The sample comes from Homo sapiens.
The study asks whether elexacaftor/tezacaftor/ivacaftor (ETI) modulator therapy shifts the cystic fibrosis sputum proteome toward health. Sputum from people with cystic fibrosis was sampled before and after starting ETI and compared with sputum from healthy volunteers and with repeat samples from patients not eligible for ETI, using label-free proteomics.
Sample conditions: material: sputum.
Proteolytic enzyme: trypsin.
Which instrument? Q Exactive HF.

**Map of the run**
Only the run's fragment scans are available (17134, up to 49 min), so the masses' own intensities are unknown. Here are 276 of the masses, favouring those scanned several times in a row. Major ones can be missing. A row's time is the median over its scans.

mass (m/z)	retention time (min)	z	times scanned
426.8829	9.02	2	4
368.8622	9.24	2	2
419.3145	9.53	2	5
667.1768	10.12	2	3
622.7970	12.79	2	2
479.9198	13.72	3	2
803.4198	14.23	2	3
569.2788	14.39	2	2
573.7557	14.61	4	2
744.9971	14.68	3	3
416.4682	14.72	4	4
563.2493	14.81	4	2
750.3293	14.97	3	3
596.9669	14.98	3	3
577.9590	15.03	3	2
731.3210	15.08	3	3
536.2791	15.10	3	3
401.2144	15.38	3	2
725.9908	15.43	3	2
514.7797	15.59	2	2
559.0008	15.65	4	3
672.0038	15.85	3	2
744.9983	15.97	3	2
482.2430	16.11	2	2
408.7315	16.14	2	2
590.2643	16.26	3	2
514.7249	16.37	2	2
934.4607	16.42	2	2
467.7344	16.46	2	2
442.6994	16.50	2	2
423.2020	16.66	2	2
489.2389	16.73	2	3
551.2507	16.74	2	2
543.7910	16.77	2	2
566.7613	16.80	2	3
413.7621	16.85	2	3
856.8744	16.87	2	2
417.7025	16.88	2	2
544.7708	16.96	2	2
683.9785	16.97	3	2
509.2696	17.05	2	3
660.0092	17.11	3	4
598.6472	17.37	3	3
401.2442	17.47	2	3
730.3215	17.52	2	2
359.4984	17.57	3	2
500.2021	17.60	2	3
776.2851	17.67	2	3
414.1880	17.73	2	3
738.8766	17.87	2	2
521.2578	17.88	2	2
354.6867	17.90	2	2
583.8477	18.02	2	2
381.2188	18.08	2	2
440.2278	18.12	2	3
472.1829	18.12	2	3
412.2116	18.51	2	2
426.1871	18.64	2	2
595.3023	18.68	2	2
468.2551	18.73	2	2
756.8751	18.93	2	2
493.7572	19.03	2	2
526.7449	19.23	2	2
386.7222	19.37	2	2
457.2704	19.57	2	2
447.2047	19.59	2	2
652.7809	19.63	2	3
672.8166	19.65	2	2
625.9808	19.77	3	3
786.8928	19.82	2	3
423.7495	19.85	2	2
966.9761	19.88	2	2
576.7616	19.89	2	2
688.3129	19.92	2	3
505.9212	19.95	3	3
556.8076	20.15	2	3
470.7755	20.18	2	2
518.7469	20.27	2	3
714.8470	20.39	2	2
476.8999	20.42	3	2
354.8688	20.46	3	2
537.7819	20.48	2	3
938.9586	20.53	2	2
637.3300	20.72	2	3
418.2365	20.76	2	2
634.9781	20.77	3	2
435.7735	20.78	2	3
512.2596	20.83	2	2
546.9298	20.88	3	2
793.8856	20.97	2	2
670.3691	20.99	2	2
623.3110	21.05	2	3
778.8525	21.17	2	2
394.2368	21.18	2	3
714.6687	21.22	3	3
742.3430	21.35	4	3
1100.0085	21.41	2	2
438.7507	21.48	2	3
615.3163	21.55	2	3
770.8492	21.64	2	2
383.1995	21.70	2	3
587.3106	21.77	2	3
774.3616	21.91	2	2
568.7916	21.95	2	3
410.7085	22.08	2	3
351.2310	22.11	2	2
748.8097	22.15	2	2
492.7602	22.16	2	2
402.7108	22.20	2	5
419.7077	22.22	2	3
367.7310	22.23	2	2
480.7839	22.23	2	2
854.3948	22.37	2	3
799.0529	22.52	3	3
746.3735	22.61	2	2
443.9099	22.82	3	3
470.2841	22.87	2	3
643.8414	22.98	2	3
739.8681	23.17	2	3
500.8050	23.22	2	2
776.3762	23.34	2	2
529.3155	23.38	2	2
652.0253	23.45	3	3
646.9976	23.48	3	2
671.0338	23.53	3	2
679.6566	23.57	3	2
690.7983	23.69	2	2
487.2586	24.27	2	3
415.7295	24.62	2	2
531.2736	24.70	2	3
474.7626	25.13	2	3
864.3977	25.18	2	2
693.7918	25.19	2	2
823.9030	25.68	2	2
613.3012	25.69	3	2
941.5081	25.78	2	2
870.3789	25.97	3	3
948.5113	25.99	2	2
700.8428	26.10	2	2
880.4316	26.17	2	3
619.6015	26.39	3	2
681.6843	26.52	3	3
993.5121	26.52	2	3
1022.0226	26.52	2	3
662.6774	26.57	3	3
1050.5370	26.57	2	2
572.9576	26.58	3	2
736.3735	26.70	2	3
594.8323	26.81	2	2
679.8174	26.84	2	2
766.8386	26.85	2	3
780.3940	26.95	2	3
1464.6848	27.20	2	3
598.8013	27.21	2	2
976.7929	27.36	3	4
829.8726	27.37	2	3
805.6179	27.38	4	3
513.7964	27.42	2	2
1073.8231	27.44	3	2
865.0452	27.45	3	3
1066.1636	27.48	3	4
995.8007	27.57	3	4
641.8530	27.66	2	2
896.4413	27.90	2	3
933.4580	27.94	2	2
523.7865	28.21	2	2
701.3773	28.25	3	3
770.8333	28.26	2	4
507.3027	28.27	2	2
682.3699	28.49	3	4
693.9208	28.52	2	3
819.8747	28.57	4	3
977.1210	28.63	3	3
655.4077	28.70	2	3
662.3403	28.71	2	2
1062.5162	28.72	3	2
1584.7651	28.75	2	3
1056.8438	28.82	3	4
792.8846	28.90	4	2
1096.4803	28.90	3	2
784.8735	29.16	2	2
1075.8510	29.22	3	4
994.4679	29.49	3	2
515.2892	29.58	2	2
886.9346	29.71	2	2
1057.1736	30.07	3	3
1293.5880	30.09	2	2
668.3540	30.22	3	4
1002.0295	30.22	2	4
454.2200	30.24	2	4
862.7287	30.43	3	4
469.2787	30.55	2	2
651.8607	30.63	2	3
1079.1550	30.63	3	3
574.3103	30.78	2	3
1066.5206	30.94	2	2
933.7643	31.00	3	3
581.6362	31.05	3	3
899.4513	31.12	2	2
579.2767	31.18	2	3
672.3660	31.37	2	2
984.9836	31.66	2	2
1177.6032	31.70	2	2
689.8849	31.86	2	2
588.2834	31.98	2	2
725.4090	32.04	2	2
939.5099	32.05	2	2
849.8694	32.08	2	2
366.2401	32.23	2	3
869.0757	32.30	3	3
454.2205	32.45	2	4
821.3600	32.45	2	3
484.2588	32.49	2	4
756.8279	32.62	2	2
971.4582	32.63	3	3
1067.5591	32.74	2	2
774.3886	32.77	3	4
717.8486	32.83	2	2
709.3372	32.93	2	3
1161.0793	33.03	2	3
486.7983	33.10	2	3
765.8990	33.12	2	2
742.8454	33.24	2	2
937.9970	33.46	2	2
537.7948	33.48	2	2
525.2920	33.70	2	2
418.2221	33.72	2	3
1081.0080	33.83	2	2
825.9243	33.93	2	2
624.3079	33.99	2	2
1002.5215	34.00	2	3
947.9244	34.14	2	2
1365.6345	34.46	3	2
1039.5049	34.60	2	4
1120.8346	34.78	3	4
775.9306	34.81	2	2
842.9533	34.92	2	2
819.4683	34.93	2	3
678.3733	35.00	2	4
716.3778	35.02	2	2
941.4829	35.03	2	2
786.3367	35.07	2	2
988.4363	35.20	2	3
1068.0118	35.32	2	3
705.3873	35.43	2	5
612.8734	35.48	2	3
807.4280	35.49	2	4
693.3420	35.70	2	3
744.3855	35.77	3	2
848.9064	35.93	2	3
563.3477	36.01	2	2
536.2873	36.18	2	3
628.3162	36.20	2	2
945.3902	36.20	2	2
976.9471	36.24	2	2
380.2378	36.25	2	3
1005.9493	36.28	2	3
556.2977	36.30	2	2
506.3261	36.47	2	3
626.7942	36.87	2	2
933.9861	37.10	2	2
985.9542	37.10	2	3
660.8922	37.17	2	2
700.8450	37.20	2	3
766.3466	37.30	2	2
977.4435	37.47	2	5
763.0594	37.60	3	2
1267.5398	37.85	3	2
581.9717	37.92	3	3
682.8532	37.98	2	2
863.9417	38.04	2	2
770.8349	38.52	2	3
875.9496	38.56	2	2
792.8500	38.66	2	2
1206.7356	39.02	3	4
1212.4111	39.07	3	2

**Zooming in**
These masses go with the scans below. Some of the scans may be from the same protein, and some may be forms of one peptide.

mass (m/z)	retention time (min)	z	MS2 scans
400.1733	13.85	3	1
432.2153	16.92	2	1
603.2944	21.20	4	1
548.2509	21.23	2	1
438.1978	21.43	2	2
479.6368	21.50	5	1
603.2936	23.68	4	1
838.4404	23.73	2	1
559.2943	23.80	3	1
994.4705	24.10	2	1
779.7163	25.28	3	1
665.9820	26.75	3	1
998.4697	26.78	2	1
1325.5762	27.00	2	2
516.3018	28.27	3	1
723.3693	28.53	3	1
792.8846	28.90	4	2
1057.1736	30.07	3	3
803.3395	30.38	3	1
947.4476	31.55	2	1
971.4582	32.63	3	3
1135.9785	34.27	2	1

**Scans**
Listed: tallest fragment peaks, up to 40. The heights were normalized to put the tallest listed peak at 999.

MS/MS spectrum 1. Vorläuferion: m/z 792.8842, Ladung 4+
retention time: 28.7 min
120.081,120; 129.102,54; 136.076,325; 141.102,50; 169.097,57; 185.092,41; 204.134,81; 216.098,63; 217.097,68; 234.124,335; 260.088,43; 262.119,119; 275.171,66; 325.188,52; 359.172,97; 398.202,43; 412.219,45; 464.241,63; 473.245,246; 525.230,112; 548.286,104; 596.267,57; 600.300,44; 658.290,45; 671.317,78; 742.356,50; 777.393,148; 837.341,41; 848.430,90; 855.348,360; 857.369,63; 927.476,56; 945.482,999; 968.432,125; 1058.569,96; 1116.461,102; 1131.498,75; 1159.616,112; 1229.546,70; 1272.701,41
Possible peptides:
1. NFPPSQDASGDLYTTSSQLTLPATQC[Carbamidomethyl]LAGK (confidence 99%)
From: Immunoglobulin heavy constant alpha 1 (IGHA1, P01876)
Ions assigned: 204.134 y2 | 275.171 y3 | 548.286 y5 | 777.393 y7 | 848.430 y8 | 945.482 y9 | 473.245 y9++ | 1058.569 y10 | 1159.616 y11 | 1272.701 y12 | 262.119 b2 | 359.172 b3 | 671.317 b6 | 1116.461 b11 | 1229.546 b12 | 129.102 y1-H2O | 927.476 y9-H2O | 464.241 y9-H2O++ | 234.124 a2 | 141.102 internal PA-CO | 169.097 internal PA | 185.092 internal PS | 216.098 internal SQ | 260.088 internal SGD | 398.202 internal PATQ | 525.230 internal PPSQD | 596.267 internal PPSQDA | 120.081 Imm-F | 136.076 Imm-Y

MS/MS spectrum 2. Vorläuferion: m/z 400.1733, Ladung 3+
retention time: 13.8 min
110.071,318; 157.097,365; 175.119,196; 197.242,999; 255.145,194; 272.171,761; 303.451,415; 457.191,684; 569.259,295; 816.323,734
Possible peptides:
1. TPSPSC[Carbamidomethyl]C[Carbamidomethyl]HPR (confidence 99%)
From: Immunoglobulin heavy constant alpha 1 (IGHA1, P01876)
Ions assigned: 175.119 y1 | 272.171 y2 | 569.259 y4 | 816.323 y6 | 457.191 y7++ | 255.145 y2-NH3 | 110.071 Imm-H

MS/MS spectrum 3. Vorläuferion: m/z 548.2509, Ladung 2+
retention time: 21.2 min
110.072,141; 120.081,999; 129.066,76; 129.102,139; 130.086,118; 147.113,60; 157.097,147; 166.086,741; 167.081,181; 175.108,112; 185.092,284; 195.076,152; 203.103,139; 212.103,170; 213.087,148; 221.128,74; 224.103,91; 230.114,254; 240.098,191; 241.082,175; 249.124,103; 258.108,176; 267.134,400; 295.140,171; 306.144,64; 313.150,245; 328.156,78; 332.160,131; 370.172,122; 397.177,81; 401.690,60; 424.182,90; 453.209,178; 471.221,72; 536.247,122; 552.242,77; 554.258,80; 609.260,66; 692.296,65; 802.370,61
Possible peptides:
1. QEPSQGTTTF (confidence 75%)
From: Immunoglobulin heavy constant alpha 1 (IGHA1, P01876), if the peptide is right
Ions assigned: 166.086 y1 | 267.134 y2 | 258.108 b2 | 249.124 y2-H2O | 240.098 b2-H2O | 241.082 b2-NH3 | 424.182 b4-H2O | 552.242 b5-H2O | 609.260 b6-H2O | 230.114 a2 | 157.097 internal PS-CO | 167.081 internal PS-H2O | 175.108 internal TT-CO | 185.092 internal PS | 203.103 internal TT | 295.140 internal PSQ-H2O | 313.150 internal PSQ | 370.172 internal PSQG | 471.221 internal PSQGT | 120.081 Imm-F

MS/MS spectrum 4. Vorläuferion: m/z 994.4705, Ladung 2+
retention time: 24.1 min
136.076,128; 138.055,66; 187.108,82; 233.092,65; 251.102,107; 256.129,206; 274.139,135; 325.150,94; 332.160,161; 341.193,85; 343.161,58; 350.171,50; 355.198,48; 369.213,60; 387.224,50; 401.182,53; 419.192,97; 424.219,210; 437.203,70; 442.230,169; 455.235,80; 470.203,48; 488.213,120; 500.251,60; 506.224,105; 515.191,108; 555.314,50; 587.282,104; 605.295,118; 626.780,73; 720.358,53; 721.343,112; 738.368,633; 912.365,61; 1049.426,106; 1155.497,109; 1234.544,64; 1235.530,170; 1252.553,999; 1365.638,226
Possible peptides:
1. YSVSSVLPGC[Carbamidomethyl]AEPWNHGK (confidence 99%)
From: Immunoglobulin heavy constant alpha 1 (IGHA1, P01876)
Ions assigned: 341.193 y3 | 455.235 y4 | 738.368 y6 | 1155.497 y10 | 1252.553 y11 | 626.780 y11++ | 1365.638 y12 | 251.102 b2 | 350.171 b3 | 437.203 b4 | 187.108 y2-NH3 | 721.343 y6-NH3 | 1234.544 y11-H2O | 1235.530 y11-NH3 | 233.092 b2-H2O | 332.160 b3-H2O | 419.192 b4-H2O | 506.224 b5-H2O | 605.295 b6-H2O | 256.129 internal SVS-H2O | 274.139 internal SVS | 387.224 internal SSVL | 515.191 internal PGC[Carbamidomethyl]AE | 136.076 Imm-Y

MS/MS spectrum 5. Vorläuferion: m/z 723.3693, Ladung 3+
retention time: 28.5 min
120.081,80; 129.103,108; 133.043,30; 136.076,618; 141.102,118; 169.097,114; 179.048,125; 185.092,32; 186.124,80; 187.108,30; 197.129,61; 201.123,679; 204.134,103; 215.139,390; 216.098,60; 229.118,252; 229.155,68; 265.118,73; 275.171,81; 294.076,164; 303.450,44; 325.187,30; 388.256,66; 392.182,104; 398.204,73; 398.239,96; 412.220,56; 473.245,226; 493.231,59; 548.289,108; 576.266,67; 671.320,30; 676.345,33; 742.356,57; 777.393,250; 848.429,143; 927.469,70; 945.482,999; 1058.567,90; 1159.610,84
Compared with scan 1, the neutral mass is about 1000.42 Da lighter. Shared peaks include scan 1's y3, y5, y7, y8, y9, y9++, y10 and y11. Shifted by that mass: scan 1's b12 to 229.118 (b2 here).
Possible peptides:
1. DLYTTSSQLTLPATQC[Carbamidomethyl]LAGK (confidence 99%)
From: Immunoglobulin heavy constant alpha 1 (IGHA1, P01876)
Ions assigned: 204.134 y2 | 275.171 y3 | 388.256 y4 | 548.289 y5 | 676.345 y6 | 777.393 y7 | 848.429 y8 | 945.482 y9 | 473.245 y9++ | 1058.567 y10 | 1159.610 y11 | 229.118 b2 | 392.182 b3 | 493.231 b4 | 129.103 y1-H2O | 186.124 y2-H2O | 187.108 y2-NH3 | 927.469 y9-H2O | 576.266 b5-H2O | 201.123 a2 | 141.102 internal PA-CO | 169.097 internal PA | 197.129 internal LT-H2O | 215.139 internal LT | 216.098 internal SQ | 265.118 internal YT | 398.204 internal PATQ | 671.320 internal PATQC[Carbamidomethyl]L | 133.043 Imm-C(cam) | 136.076 Imm-Y

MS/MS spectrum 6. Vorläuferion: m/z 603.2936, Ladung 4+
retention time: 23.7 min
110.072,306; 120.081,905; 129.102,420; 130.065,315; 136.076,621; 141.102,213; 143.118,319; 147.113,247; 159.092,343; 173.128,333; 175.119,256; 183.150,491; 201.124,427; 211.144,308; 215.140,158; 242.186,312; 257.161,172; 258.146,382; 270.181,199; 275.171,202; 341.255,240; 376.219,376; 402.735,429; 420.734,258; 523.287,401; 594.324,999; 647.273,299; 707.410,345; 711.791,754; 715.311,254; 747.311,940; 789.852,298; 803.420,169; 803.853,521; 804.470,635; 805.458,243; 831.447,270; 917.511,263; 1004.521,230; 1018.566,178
Possible peptides:
1. KGDTFSC[Carbamidomethyl]M[Oxidation]VGH[Carbamidomethyl]EALPLAFTQK (confidence 40%)
2. [Carbamidomethyl]-KGDTFSC[Carbamidomethyl]M[Oxidation]VGHEALPLAFTQK (confidence 25%)
3. KGD[Carbamidomethyl]TFSC[Carbamidomethyl]M[Oxidation]VGHEALPLAFTQK (confidence 5%)
The doubt is over which residue is modified.
From: Immunoglobulin heavy constant alpha 1 (IGHA1, P01876), if the peptide is right
Ions assigned for the first candidate: 147.113 y1 | 275.171 y2 | 376.219 y3 | 523.287 y4 | 594.324 y5 | 707.410 y6 | 402.735 y7++ | 647.273 b11++ | 711.791 b12++ | 747.311 b13++ | 803.853 b14++ | 129.102 y1-H2O | 257.161 y2-H2O | 258.146 y2-NH3 | 183.150 internal LP-CO | 211.144 internal LP | 110.072 Imm-H | 120.081 Imm-F

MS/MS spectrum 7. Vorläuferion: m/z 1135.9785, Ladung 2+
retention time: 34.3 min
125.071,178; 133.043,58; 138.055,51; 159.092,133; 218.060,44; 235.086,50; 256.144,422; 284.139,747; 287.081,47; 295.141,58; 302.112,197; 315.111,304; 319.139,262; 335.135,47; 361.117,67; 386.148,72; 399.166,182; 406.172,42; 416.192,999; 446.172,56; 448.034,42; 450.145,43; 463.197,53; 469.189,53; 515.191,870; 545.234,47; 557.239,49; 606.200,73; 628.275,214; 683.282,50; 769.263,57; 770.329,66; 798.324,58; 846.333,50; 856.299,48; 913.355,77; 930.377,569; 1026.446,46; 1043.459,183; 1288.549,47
Possible peptides:
1. DLC[Carbamidomethyl]GC[Carbamidomethyl]YSVSSVLPGC[Carbamidomethyl]AEPWN (confidence 90%)
From: Immunoglobulin heavy constant alpha 1 (IGHA1, P01876)
Ions assigned: 319.139 y2 | 416.192 y3 | 545.234 y4 | 930.377 y8 | 1043.459 y9 | 446.172 b4 | 606.200 b5 | 769.263 b6 | 856.299 b7 | 302.112 y2-NH3 | 399.166 y3-NH3 | 913.355 y8-NH3 | 218.060 internal C[Carbamidomethyl]G | 256.144 internal PW-CO | 284.139 internal PW | 315.111 internal PGC[Carbamidomethyl] | 361.117 internal C[Carbamidomethyl]AE | 386.148 internal PGC[Carbamidomethyl]A | 515.191 internal PGC[Carbamidomethyl]AE | 133.043 Imm-C(cam) | 159.092 Imm-W

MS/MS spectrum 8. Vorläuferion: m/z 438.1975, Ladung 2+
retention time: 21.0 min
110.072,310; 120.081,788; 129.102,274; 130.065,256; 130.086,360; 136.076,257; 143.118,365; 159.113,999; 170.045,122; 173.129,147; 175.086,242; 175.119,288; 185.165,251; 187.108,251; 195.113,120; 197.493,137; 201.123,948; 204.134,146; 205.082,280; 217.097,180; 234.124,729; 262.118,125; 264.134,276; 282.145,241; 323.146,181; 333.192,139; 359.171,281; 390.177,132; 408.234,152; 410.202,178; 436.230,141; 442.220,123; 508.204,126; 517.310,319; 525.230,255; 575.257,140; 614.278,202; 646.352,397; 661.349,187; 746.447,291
Possible peptides: no reliable match

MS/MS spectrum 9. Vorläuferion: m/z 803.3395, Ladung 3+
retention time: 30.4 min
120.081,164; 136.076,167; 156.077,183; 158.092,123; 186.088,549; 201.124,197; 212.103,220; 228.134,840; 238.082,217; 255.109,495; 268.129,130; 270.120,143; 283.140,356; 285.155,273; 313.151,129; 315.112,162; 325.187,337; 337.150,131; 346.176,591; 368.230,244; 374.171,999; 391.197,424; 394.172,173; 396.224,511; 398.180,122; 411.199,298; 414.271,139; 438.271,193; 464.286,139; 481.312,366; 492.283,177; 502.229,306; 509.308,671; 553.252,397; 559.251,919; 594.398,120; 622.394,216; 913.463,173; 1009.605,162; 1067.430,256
Possible peptides:
1. DLC[Carbamidomethyl]GC[Carbamidomethyl]YSVSSVLPGC[Carbamidomethyl]AEPWNH (confidence 60%)
From: Immunoglobulin heavy constant alpha 1 (IGHA1, P01876), if the peptide is right
Ions assigned: 156.077 y1 | 270.120 y2 | 553.252 y4 | 1067.430 y9 | 201.124 a2 | 136.076 Imm-Y

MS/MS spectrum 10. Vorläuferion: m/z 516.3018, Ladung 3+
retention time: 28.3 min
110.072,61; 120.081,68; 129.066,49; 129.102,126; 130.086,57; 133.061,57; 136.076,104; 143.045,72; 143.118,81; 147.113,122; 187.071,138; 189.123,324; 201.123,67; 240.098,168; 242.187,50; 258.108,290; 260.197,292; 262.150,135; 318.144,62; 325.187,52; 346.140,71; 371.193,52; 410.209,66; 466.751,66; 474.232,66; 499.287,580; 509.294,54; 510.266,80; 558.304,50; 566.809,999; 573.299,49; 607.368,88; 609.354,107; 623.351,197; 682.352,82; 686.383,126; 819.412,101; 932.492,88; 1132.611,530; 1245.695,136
Possible peptides:
1. LSLHRPALEDLLLG (confidence 90%)
From: Immunoglobulin heavy constant alpha 1 (IGHA1, P01876) (or a close relative)
Ions assigned: 189.123 y2 | 201.123 b2 | 607.368 b5 | 509.294 b9++ | 1132.611 b10 | 566.809 b10++ | 1245.695 b11 | 623.351 b11++ | 110.072 Imm-H

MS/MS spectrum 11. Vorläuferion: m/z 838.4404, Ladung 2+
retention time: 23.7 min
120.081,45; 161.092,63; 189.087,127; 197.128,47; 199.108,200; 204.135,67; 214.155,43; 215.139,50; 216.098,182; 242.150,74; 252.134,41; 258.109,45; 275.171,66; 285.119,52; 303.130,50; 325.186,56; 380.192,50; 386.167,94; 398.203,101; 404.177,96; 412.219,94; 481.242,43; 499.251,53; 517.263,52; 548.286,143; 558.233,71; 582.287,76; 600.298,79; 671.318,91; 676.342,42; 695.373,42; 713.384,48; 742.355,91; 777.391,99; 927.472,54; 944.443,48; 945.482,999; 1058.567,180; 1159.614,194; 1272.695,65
Against scan 5, this peptide measures about 492.22 Da lighter. Recurring here: scan 5's y2, y3, y5, y6, y7, y9, y10 and y11.
Possible peptides:
1. TSSQLTLPATQC[Carbamidomethyl]LAGK (confidence 99%)
From: Immunoglobulin heavy constant alpha 1 (IGHA1, P01876)
Ions assigned: 204.135 y2 | 275.171 y3 | 548.286 y5 | 676.342 y6 | 777.391 y7 | 945.482 y9 | 1058.567 y10 | 1159.614 y11 | 1272.695 y12 | 189.087 b2 | 404.177 b4 | 517.263 b5 | 927.472 y9-H2O | 258.109 b3-H2O | 386.167 b4-H2O | 499.251 b5-H2O | 600.298 b6-H2O | 713.384 b7-H2O | 161.092 a2 | 197.128 internal LT-H2O | 214.155 internal QL-CO | 215.139 internal LT | 216.098 internal SQ | 242.150 internal QL | 285.119 internal SSQ-H2O | 303.130 internal SSQ | 398.203 internal PATQ | 558.233 internal PATQC[Carbamidomethyl] | 671.318 internal PATQC[Carbamidomethyl]L

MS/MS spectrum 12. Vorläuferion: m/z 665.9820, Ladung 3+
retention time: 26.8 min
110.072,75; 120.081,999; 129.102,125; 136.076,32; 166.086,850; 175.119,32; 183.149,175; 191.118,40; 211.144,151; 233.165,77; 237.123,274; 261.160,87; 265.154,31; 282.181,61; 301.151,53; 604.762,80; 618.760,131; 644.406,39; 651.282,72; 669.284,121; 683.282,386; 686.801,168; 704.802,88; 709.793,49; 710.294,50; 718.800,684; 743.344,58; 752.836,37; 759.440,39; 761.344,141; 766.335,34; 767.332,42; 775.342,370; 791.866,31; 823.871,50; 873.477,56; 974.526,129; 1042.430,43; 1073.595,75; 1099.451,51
Possible peptides:
1. KGDTFSC[Carbamidomethyl]M[Oxidation]VGHEALPLAF (confidence 99%)
From: Immunoglobulin heavy constant alpha 1 (IGHA1, P01876)
Ions assigned: 166.086 y1 | 237.123 y2 | 301.151 b3 | 1042.430 b9 | 1099.451 b10 | 618.760 b11++ | 683.282 b12++ | 718.800 b13++ | 775.342 b14++ | 823.871 b15++ | 709.793 b13-H2O++ | 710.294 b13-NH3++ | 766.335 b14-H2O++ | 183.149 internal LP-CO | 211.144 internal LP | 282.181 internal ALP | 110.072 Imm-H | 120.081 Imm-F

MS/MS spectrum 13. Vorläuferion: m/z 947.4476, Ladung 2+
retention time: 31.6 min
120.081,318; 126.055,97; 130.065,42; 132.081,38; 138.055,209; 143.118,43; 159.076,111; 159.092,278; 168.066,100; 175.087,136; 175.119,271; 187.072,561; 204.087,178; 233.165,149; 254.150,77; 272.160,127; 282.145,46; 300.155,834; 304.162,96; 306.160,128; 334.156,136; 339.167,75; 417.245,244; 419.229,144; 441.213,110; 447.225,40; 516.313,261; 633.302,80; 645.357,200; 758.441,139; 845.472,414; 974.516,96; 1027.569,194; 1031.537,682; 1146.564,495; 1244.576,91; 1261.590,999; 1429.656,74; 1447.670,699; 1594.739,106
Possible peptides:
1. GELFWDDGESLEVLER (confidence 99%)
From: Lysosomal alpha-glucosidase (GAA, P10253)
Ions assigned: 175.119 y1 | 304.162 y2 | 417.245 y3 | 516.313 y4 | 645.357 y5 | 758.441 y6 | 845.472 y7 | 974.516 y8 | 1031.537 y9 | 1146.564 y10 | 1261.590 y11 | 1447.670 y12 | 1594.739 y13 | 187.072 b2 | 300.155 b3 | 447.225 b4 | 633.302 b5 | 1429.656 y12-H2O | 282.145 b3-H2O | 159.076 a2 | 272.160 a3 | 419.229 a4 | 306.160 internal FW-CO | 334.156 internal FW | 120.081 Imm-F | 159.092 Imm-W

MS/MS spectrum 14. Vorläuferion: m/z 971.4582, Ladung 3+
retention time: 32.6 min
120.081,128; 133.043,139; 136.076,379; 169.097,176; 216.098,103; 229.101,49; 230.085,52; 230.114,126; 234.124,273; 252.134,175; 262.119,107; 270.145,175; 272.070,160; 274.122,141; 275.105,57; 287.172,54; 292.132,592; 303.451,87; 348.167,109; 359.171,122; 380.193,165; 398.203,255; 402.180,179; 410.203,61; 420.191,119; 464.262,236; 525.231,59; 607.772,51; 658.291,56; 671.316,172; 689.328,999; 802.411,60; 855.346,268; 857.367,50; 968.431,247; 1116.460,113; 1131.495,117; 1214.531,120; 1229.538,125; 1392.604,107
Against scan 1, this peptide measures about 256.15 Da lighter. Shared peaks include scan 1's b2, b3, b6, b11 and b12. Moved by the same mass: that scan's y5 to 292.132 (y2 here), y9 to 689.328 (y6 here), y10 to 802.411 (y7 here).
Possible peptides:
1. NFPPSQDASGDLYTTSSQLTLPATQC[Carbamidomethyl]L (confidence 90%)
From: Immunoglobulin heavy constant alpha 1 (IGHA1, P01876)
Ions assigned: 292.132 y2 | 420.191 y3 | 689.328 y6 | 802.411 y7 | 262.119 b2 | 359.171 b3 | 671.316 b6 | 1116.460 b11 | 1229.538 b12 | 1392.604 b13 | 274.122 y2-H2O | 402.180 y3-H2O | 234.124 a2 | 169.097 internal PA | 216.098 internal SQ | 230.114 internal TQ | 252.134 internal PAT-H2O | 270.145 internal PAT | 398.203 internal PATQ | 410.203 internal PPSQ | 525.231 internal PPSQD | 120.081 Imm-F | 133.043 Imm-C(cam) | 136.076 Imm-Y

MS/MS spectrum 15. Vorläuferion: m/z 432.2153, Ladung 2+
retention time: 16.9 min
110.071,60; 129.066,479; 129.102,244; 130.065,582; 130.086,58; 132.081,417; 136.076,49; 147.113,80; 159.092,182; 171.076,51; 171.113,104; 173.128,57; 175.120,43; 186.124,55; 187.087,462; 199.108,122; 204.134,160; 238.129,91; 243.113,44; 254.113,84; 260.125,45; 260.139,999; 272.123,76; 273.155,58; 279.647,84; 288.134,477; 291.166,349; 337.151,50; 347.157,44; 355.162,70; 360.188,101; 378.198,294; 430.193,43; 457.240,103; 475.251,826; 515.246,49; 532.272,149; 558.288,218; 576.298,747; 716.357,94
Possible peptides:
1. TWTPSSGK (confidence 99%)
From: Immunoglobulin heavy constant alpha 1 (IGHA1, P01876) (or a close relative)
Ions assigned: 147.113 y1 | 204.134 y2 | 291.166 y3 | 378.198 y4 | 475.251 y5 | 238.129 y5++ | 576.298 y6 | 288.134 b2 | 129.102 y1-H2O | 130.086 y1-NH3 | 186.124 y2-H2O | 273.155 y3-H2O | 360.188 y4-H2O | 457.240 y5-H2O | 558.288 y6-H2O | 279.647 y6-H2O++ | 260.139 a2 | 171.113 internal TP-CO | 199.108 internal TP | 254.113 internal PSS-H2O | 272.123 internal PSS | 159.092 Imm-W

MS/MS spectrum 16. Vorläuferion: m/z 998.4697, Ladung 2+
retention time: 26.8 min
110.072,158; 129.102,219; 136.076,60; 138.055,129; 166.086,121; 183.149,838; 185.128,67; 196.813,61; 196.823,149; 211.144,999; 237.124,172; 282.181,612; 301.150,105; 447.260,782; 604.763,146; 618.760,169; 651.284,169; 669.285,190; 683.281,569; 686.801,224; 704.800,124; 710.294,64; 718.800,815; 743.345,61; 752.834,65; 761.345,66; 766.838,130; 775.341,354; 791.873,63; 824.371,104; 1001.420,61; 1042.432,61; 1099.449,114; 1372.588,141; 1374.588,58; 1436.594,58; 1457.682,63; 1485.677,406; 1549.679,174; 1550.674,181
The same neutral mass as scan 12, in a different charge state and at about the same time. Recurring here: that scan's b9, b10, b11++, b12++, b13++, b14++, y1 and y2.
Possible peptides:
1. KGDTFSC[Carbamidomethyl]M[Oxidation]VGHEALPLAF (confidence 99%)
From: Immunoglobulin heavy constant alpha 1 (IGHA1, P01876)
Ions assigned: 166.086 y1 | 237.124 y2 | 447.260 y4 | 301.150 b3 | 1042.432 b9 | 1099.449 b10 | 618.760 b11++ | 683.281 b12++ | 1436.594 b13 | 718.800 b13++ | 1549.679 b14 | 775.341 b14++ | 1372.588 b13-CH4SO | 710.294 b13-NH3++ | 1485.677 b14-CH4SO | 183.149 internal LP-CO | 185.128 internal AL | 211.144 internal LP | 282.181 internal ALP | 110.072 Imm-H | 1550.674 b14 isotope

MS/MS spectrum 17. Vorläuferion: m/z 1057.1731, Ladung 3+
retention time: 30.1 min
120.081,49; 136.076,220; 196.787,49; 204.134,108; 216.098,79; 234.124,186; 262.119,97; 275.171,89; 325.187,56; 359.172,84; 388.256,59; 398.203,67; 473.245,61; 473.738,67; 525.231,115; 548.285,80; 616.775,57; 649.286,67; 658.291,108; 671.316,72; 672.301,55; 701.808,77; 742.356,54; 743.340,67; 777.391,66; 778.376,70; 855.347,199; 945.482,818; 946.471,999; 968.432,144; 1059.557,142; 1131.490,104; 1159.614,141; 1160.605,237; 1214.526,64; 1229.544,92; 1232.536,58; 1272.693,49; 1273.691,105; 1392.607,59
Relative to scan 1, the neutral mass is about 0.99 Da heavier. Shared peaks include that scan's b2, b3, b6, b12, y2, y3 and y5. Shifted by that mass, divided by the ion's charge: scan 1's y7 to 778.376, y9 to 946.471, y9++ to 473.738, y10 to 1059.557, y11 to 1160.605.
Possible peptides:
1. NFPPSQDASGDLYTTSSQLTLPATQ[Deamidated]C[Carbamidomethyl]LAGK (confidence 60%)
2. NFPPSQDASGDLYTTSSQLTLPATQC[Carbamidomethyl]LAGK as its M+1 isotope (confidence 20%)
Either deamidation, or the instrument picked a heavier isotope.
From: Immunoglobulin heavy constant alpha 1 (IGHA1, P01876), if the peptide is right
Ions assigned for the first candidate: 204.134 y2 | 275.171 y3 | 388.256 y4 | 548.285 y5 | 778.376 y7 | 946.471 y9 | 473.738 y9++ | 1059.557 y10 | 1160.605 y11 | 1273.691 y12 | 262.119 b2 | 359.172 b3 | 671.316 b6 | 1229.544 b12 | 1392.607 b13 | 234.124 a2 | 216.098 internal SQ | 525.231 internal PPSQD | 672.301 internal PATQ[Deamidated]C[Carbamidomethyl]L | 120.081 Imm-F | 136.076 Imm-Y

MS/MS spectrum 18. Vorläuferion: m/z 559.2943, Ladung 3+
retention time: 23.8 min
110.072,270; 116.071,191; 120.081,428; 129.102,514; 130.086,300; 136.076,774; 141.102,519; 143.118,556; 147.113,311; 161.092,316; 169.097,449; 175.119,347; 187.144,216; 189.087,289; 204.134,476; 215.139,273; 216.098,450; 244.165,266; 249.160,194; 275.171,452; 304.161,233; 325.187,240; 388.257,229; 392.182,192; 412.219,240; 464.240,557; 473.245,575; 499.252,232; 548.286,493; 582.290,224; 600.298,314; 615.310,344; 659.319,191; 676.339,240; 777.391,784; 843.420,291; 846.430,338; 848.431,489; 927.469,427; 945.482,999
The same neutral mass as scan 11, at another charge and at about the same time. The peaks in common include that scan's b2, y2, y3, y5, y6, y7 and y9.
Possible peptides:
1. TSSQLTLPATQC[Carbamidomethyl]LAGK (confidence 99%)
From: Immunoglobulin heavy constant alpha 1 (IGHA1, P01876)
Ions assigned: 147.113 y1 | 204.134 y2 | 275.171 y3 | 388.257 y4 | 548.286 y5 | 676.339 y6 | 777.391 y7 | 848.431 y8 | 945.482 y9 | 473.245 y9++ | 189.087 b2 | 129.102 y1-H2O | 130.086 y1-NH3 | 659.319 y6-NH3 | 927.469 y9-H2O | 464.240 y9-H2O++ | 499.252 b5-H2O | 600.298 b6-H2O | 161.092 a2 | 141.102 internal PA-CO | 169.097 internal PA | 187.144 internal LT-CO | 215.139 internal LT | 216.098 internal SQ

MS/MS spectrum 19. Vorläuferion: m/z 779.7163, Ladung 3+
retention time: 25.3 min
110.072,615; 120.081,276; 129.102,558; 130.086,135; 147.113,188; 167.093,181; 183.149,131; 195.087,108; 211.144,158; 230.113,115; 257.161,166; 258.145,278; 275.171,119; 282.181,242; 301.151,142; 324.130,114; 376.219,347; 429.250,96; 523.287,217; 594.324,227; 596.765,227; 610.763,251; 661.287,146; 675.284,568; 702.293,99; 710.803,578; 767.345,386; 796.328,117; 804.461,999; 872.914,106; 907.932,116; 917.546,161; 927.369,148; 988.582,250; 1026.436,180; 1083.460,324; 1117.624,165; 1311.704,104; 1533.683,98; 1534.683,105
Possible peptides:
1. KGDTFSC[Carbamidomethyl]MVGHEALPLAFTQK (confidence 99%)
From: Immunoglobulin heavy constant alpha 1 (IGHA1, P01876)
Ions assigned: 147.113 y1 | 275.171 y2 | 376.219 y3 | 523.287 y4 | 594.324 y5 | 804.461 y7 | 917.546 y8 | 988.582 y9 | 1117.624 y10 | 1311.704 y12 | 301.151 b3 | 796.328 b7 | 927.369 b8 | 1026.436 b9 | 1083.460 b10 | 610.763 b11++ | 675.284 b12++ | 710.803 b13++ | 1533.683 b14 | 767.345 b14++ | 907.932 b17++ | 129.102 y1-H2O | 130.086 y1-NH3 | 257.161 y2-H2O | 258.145 y2-NH3 | 702.293 b13-NH3++ | 167.093 internal GH-CO | 183.149 internal LP-CO | 195.087 internal GH | 211.144 internal LP | 230.113 internal TQ | 282.181 internal ALP | 324.130 internal GHE | 429.250 internal PLAF | 110.072 Imm-H | 120.081 Imm-F | 1534.683 b14 isotope

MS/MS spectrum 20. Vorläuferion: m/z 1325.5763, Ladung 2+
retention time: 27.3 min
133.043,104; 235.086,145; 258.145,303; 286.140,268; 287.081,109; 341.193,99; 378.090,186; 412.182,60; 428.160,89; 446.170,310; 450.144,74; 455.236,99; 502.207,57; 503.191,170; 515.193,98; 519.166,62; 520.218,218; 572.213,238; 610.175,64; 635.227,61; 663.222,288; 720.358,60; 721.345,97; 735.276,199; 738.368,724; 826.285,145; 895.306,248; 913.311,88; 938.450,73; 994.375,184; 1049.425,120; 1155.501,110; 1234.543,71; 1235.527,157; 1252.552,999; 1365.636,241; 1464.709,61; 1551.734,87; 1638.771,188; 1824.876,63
Against scan 4, the neutral mass is about 662.21 Da heavier. Recurring here: that scan's y3, y4, y6, y10, y11 and y12. Shifted by that mass: scan 4's b2 to 913.311 (b7 here).
Possible peptides:
1. [Carbamidomethyl]-DLC[Carbamidomethyl]GC[Carbamidomethyl]YSVSSVLPGC[Carbamidomethyl]AEPWNHGK (confidence 75%)
From: Immunoglobulin heavy constant alpha 1 (IGHA1, P01876), if the peptide is right
Ions assigned: 341.193 y3 | 455.236 y4 | 738.368 y6 | 938.450 y8 | 1155.501 y10 | 1252.552 y11 | 1365.636 y12 | 1464.709 y13 | 1551.734 y14 | 1638.771 y15 | 1824.876 y17 | 286.140 b2 | 446.170 b3 | 503.191 b4 | 663.222 b5 | 826.285 b6 | 913.311 b7 | 721.345 y6-NH3 | 1234.543 y11-H2O | 1235.527 y11-NH3 | 428.160 b3-H2O | 895.306 b7-H2O | 994.375 b8-H2O | 258.145 a2 | 635.227 a5 | 378.090 internal C[Carbamidomethyl]GC[Carbamidomethyl] | 515.193 internal PGC[Carbamidomethyl]AE | 133.043 Imm-C(cam)

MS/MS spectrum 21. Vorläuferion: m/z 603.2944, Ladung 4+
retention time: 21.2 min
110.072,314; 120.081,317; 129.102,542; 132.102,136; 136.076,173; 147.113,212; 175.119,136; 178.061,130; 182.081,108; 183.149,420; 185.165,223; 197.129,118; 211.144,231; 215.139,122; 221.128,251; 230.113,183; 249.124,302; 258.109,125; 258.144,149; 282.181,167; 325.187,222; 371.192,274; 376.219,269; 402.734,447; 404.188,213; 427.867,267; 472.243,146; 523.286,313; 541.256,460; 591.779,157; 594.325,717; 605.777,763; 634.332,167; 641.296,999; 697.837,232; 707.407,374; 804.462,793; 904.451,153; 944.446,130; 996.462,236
Possible peptides:
1. [Carbamidomethyl]-KGDTFSC[Carbamidomethyl]M[Oxidation]VGHEALPLAFTQK (confidence 20%)
2. KGDTFSC[Carbamidomethyl]M[Oxidation]VGH[Carbamidomethyl]EALPLAFTQK (confidence 10%)
The doubt is over which residue is modified.
From: Immunoglobulin heavy constant alpha 1 (IGHA1, P01876), if the peptide is right
Ions assigned for the first candidate: 147.113 y1 | 376.219 y3 | 523.286 y4 | 594.325 y5 | 707.407 y6 | 804.462 y7 | 402.734 y7++ | 230.113 b4++ | 944.446 b17++ | 129.102 y1-H2O | 258.144 y2-NH3 | 282.181 internal ALP | 110.072 Imm-H | 120.081 Imm-F

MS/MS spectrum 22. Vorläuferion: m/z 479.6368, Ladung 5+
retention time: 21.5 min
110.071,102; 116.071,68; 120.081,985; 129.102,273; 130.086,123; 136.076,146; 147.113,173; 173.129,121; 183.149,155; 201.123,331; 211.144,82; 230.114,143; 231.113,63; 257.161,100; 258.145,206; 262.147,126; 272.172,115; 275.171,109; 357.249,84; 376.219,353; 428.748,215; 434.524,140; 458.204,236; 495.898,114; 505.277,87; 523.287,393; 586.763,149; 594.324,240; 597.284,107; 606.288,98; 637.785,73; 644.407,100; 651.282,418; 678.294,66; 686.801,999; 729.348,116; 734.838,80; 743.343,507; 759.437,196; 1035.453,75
Possible peptides:
1. [Carbamidomethyl]-KGDTFSC[Carbamidomethyl]MVGHEALPLAFTQK (confidence 35%)
From: Immunoglobulin heavy constant alpha 1 (IGHA1, P01876), if the peptide is right
Ions assigned: 147.113 y1 | 275.171 y2 | 376.219 y3 | 523.287 y4 | 262.147 y4++ | 594.324 y5 | 230.114 b4++ | 606.288 b5 | 129.102 y1-H2O | 130.086 y1-NH3 | 257.161 y2-H2O | 258.145 y2-NH3 | 505.277 y4-H2O | 110.071 Imm-H | 120.081 Imm-F

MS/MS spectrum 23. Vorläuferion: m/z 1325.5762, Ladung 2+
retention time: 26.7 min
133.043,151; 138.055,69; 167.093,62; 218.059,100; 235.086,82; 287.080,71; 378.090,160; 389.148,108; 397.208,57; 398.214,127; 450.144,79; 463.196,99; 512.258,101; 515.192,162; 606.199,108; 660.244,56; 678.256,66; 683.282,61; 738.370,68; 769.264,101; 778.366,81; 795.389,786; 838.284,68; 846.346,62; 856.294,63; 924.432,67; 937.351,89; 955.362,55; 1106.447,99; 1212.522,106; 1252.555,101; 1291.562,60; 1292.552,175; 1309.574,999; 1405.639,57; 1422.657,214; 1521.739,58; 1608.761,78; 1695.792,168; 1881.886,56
Compared with scan 7, this peptide measures about 379.20 Da heavier. Shared peaks include scan 7's b5, b6 and b7. Moved by the same mass: scan 7's y3 to 795.389 (y6 here), y4 to 924.432 (y7 here), y8 to 1309.574 (y11 here), y9 to 1422.657 (y12 here).
Possible peptides:
1. DLC[Carbamidomethyl]GC[Carbamidomethyl]YSVSSVLPGC[Carbamidomethyl]AEPWNH[Carbamidomethyl]GK (confidence 75%)
From: Immunoglobulin heavy constant alpha 1 (IGHA1, P01876), if the peptide is right
Ions assigned: 398.214 y3 | 512.258 y4 | 795.389 y6 | 924.432 y7 | 1212.522 y10 | 1309.574 y11 | 1422.657 y12 | 1521.739 y13 | 1608.761 y14 | 1695.792 y15 | 1881.886 y17 | 389.148 b3 | 606.199 b5 | 769.264 b6 | 856.294 b7 | 955.362 b8 | 778.366 y6-NH3 | 1291.562 y11-H2O | 1292.552 y11-NH3 | 1405.639 y12-NH3 | 838.284 b7-H2O | 937.351 b8-H2O | 218.059 internal C[Carbamidomethyl]G | 378.090 internal C[Carbamidomethyl]GC[Carbamidomethyl] | 515.192 internal PGC[Carbamidomethyl]AE | 133.043 Imm-C(cam)

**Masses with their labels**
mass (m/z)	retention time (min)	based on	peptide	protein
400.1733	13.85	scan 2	TPSPSC[Carbamidomethyl]C[Carbamidomethyl]HPR	IGHA1
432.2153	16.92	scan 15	TWTPSSGK	IGHA1 (or a close relative)
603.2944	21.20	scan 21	[Carbamidomethyl]-KGDTFSC[Carbamidomethyl]M[Oxidation]VGHEALPLAFTQK (only a guess)	IGHA1, if the peptide is right
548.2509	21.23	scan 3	QEPSQGTTTF (uncertain)	IGHA1, if the peptide is right
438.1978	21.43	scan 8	unassigned	-
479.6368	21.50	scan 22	[Carbamidomethyl]-KGDTFSC[Carbamidomethyl]MVGHEALPLAFTQK (only a guess)	IGHA1, if the peptide is right
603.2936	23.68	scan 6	KGDTFSC[Carbamidomethyl]M[Oxidation]VGH[Carbamidomethyl]EALPLAFTQK (only a guess)	IGHA1, if the peptide is right
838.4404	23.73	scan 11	TSSQLTLPATQC[Carbamidomethyl]LAGK	IGHA1
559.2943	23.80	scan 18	TSSQLTLPATQC[Carbamidomethyl]LAGK	IGHA1
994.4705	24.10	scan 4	YSVSSVLPGC[Carbamidomethyl]AEPWNHGK	IGHA1
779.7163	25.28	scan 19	KGDTFSC[Carbamidomethyl]MVGHEALPLAFTQK	IGHA1
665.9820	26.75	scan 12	KGDTFSC[Carbamidomethyl]M[Oxidation]VGHEALPLAF	IGHA1
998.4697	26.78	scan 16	KGDTFSC[Carbamidomethyl]M[Oxidation]VGHEALPLAF	IGHA1
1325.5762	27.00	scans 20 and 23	[Carbamidomethyl]-DLC[Carbamidomethyl]GC[Carbamidomethyl]YSVSSVLPGC[Carbamidomethyl]AEPWNHGK (uncertain)	IGHA1, if the peptide is right
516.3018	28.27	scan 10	LSLHRPALEDLLLG	IGHA1 (or a close relative)
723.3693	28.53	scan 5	DLYTTSSQLTLPATQC[Carbamidomethyl]LAGK	IGHA1
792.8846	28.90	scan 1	NFPPSQDASGDLYTTSSQLTLPATQC[Carbamidomethyl]LAGK	IGHA1
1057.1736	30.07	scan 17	NFPPSQDASGDLYTTSSQLTLPATQ[Deamidated]C[Carbamidomethyl]LAGK (uncertain)	IGHA1, if the peptide is right
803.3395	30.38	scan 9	DLC[Carbamidomethyl]GC[Carbamidomethyl]YSVSSVLPGC[Carbamidomethyl]AEPWNH (uncertain)	IGHA1, if the peptide is right
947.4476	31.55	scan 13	GELFWDDGESLEVLER	GAA
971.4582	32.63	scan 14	NFPPSQDASGDLYTTSSQLTLPATQC[Carbamidomethyl]L	IGHA1
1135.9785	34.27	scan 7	DLC[Carbamidomethyl]GC[Carbamidomethyl]YSVSSVLPGC[Carbamidomethyl]AEPWN	IGHA1

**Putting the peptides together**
- Scans 1, 2, 4, 5, 7, 10, 11, 12, 14, 15, 16, 18 and 19: 11 peptides of Immunoglobulin heavy constant alpha 1 (IGHA1, P01876). These scans cover residues 52-81, 117-140, 161-168, 178-200 and 307-327 of its 398 residues. 2 of the peptides could also come from a close relative. Scans 3, 6, 9, 17, 20, 21, 22 and 23 may belong here too.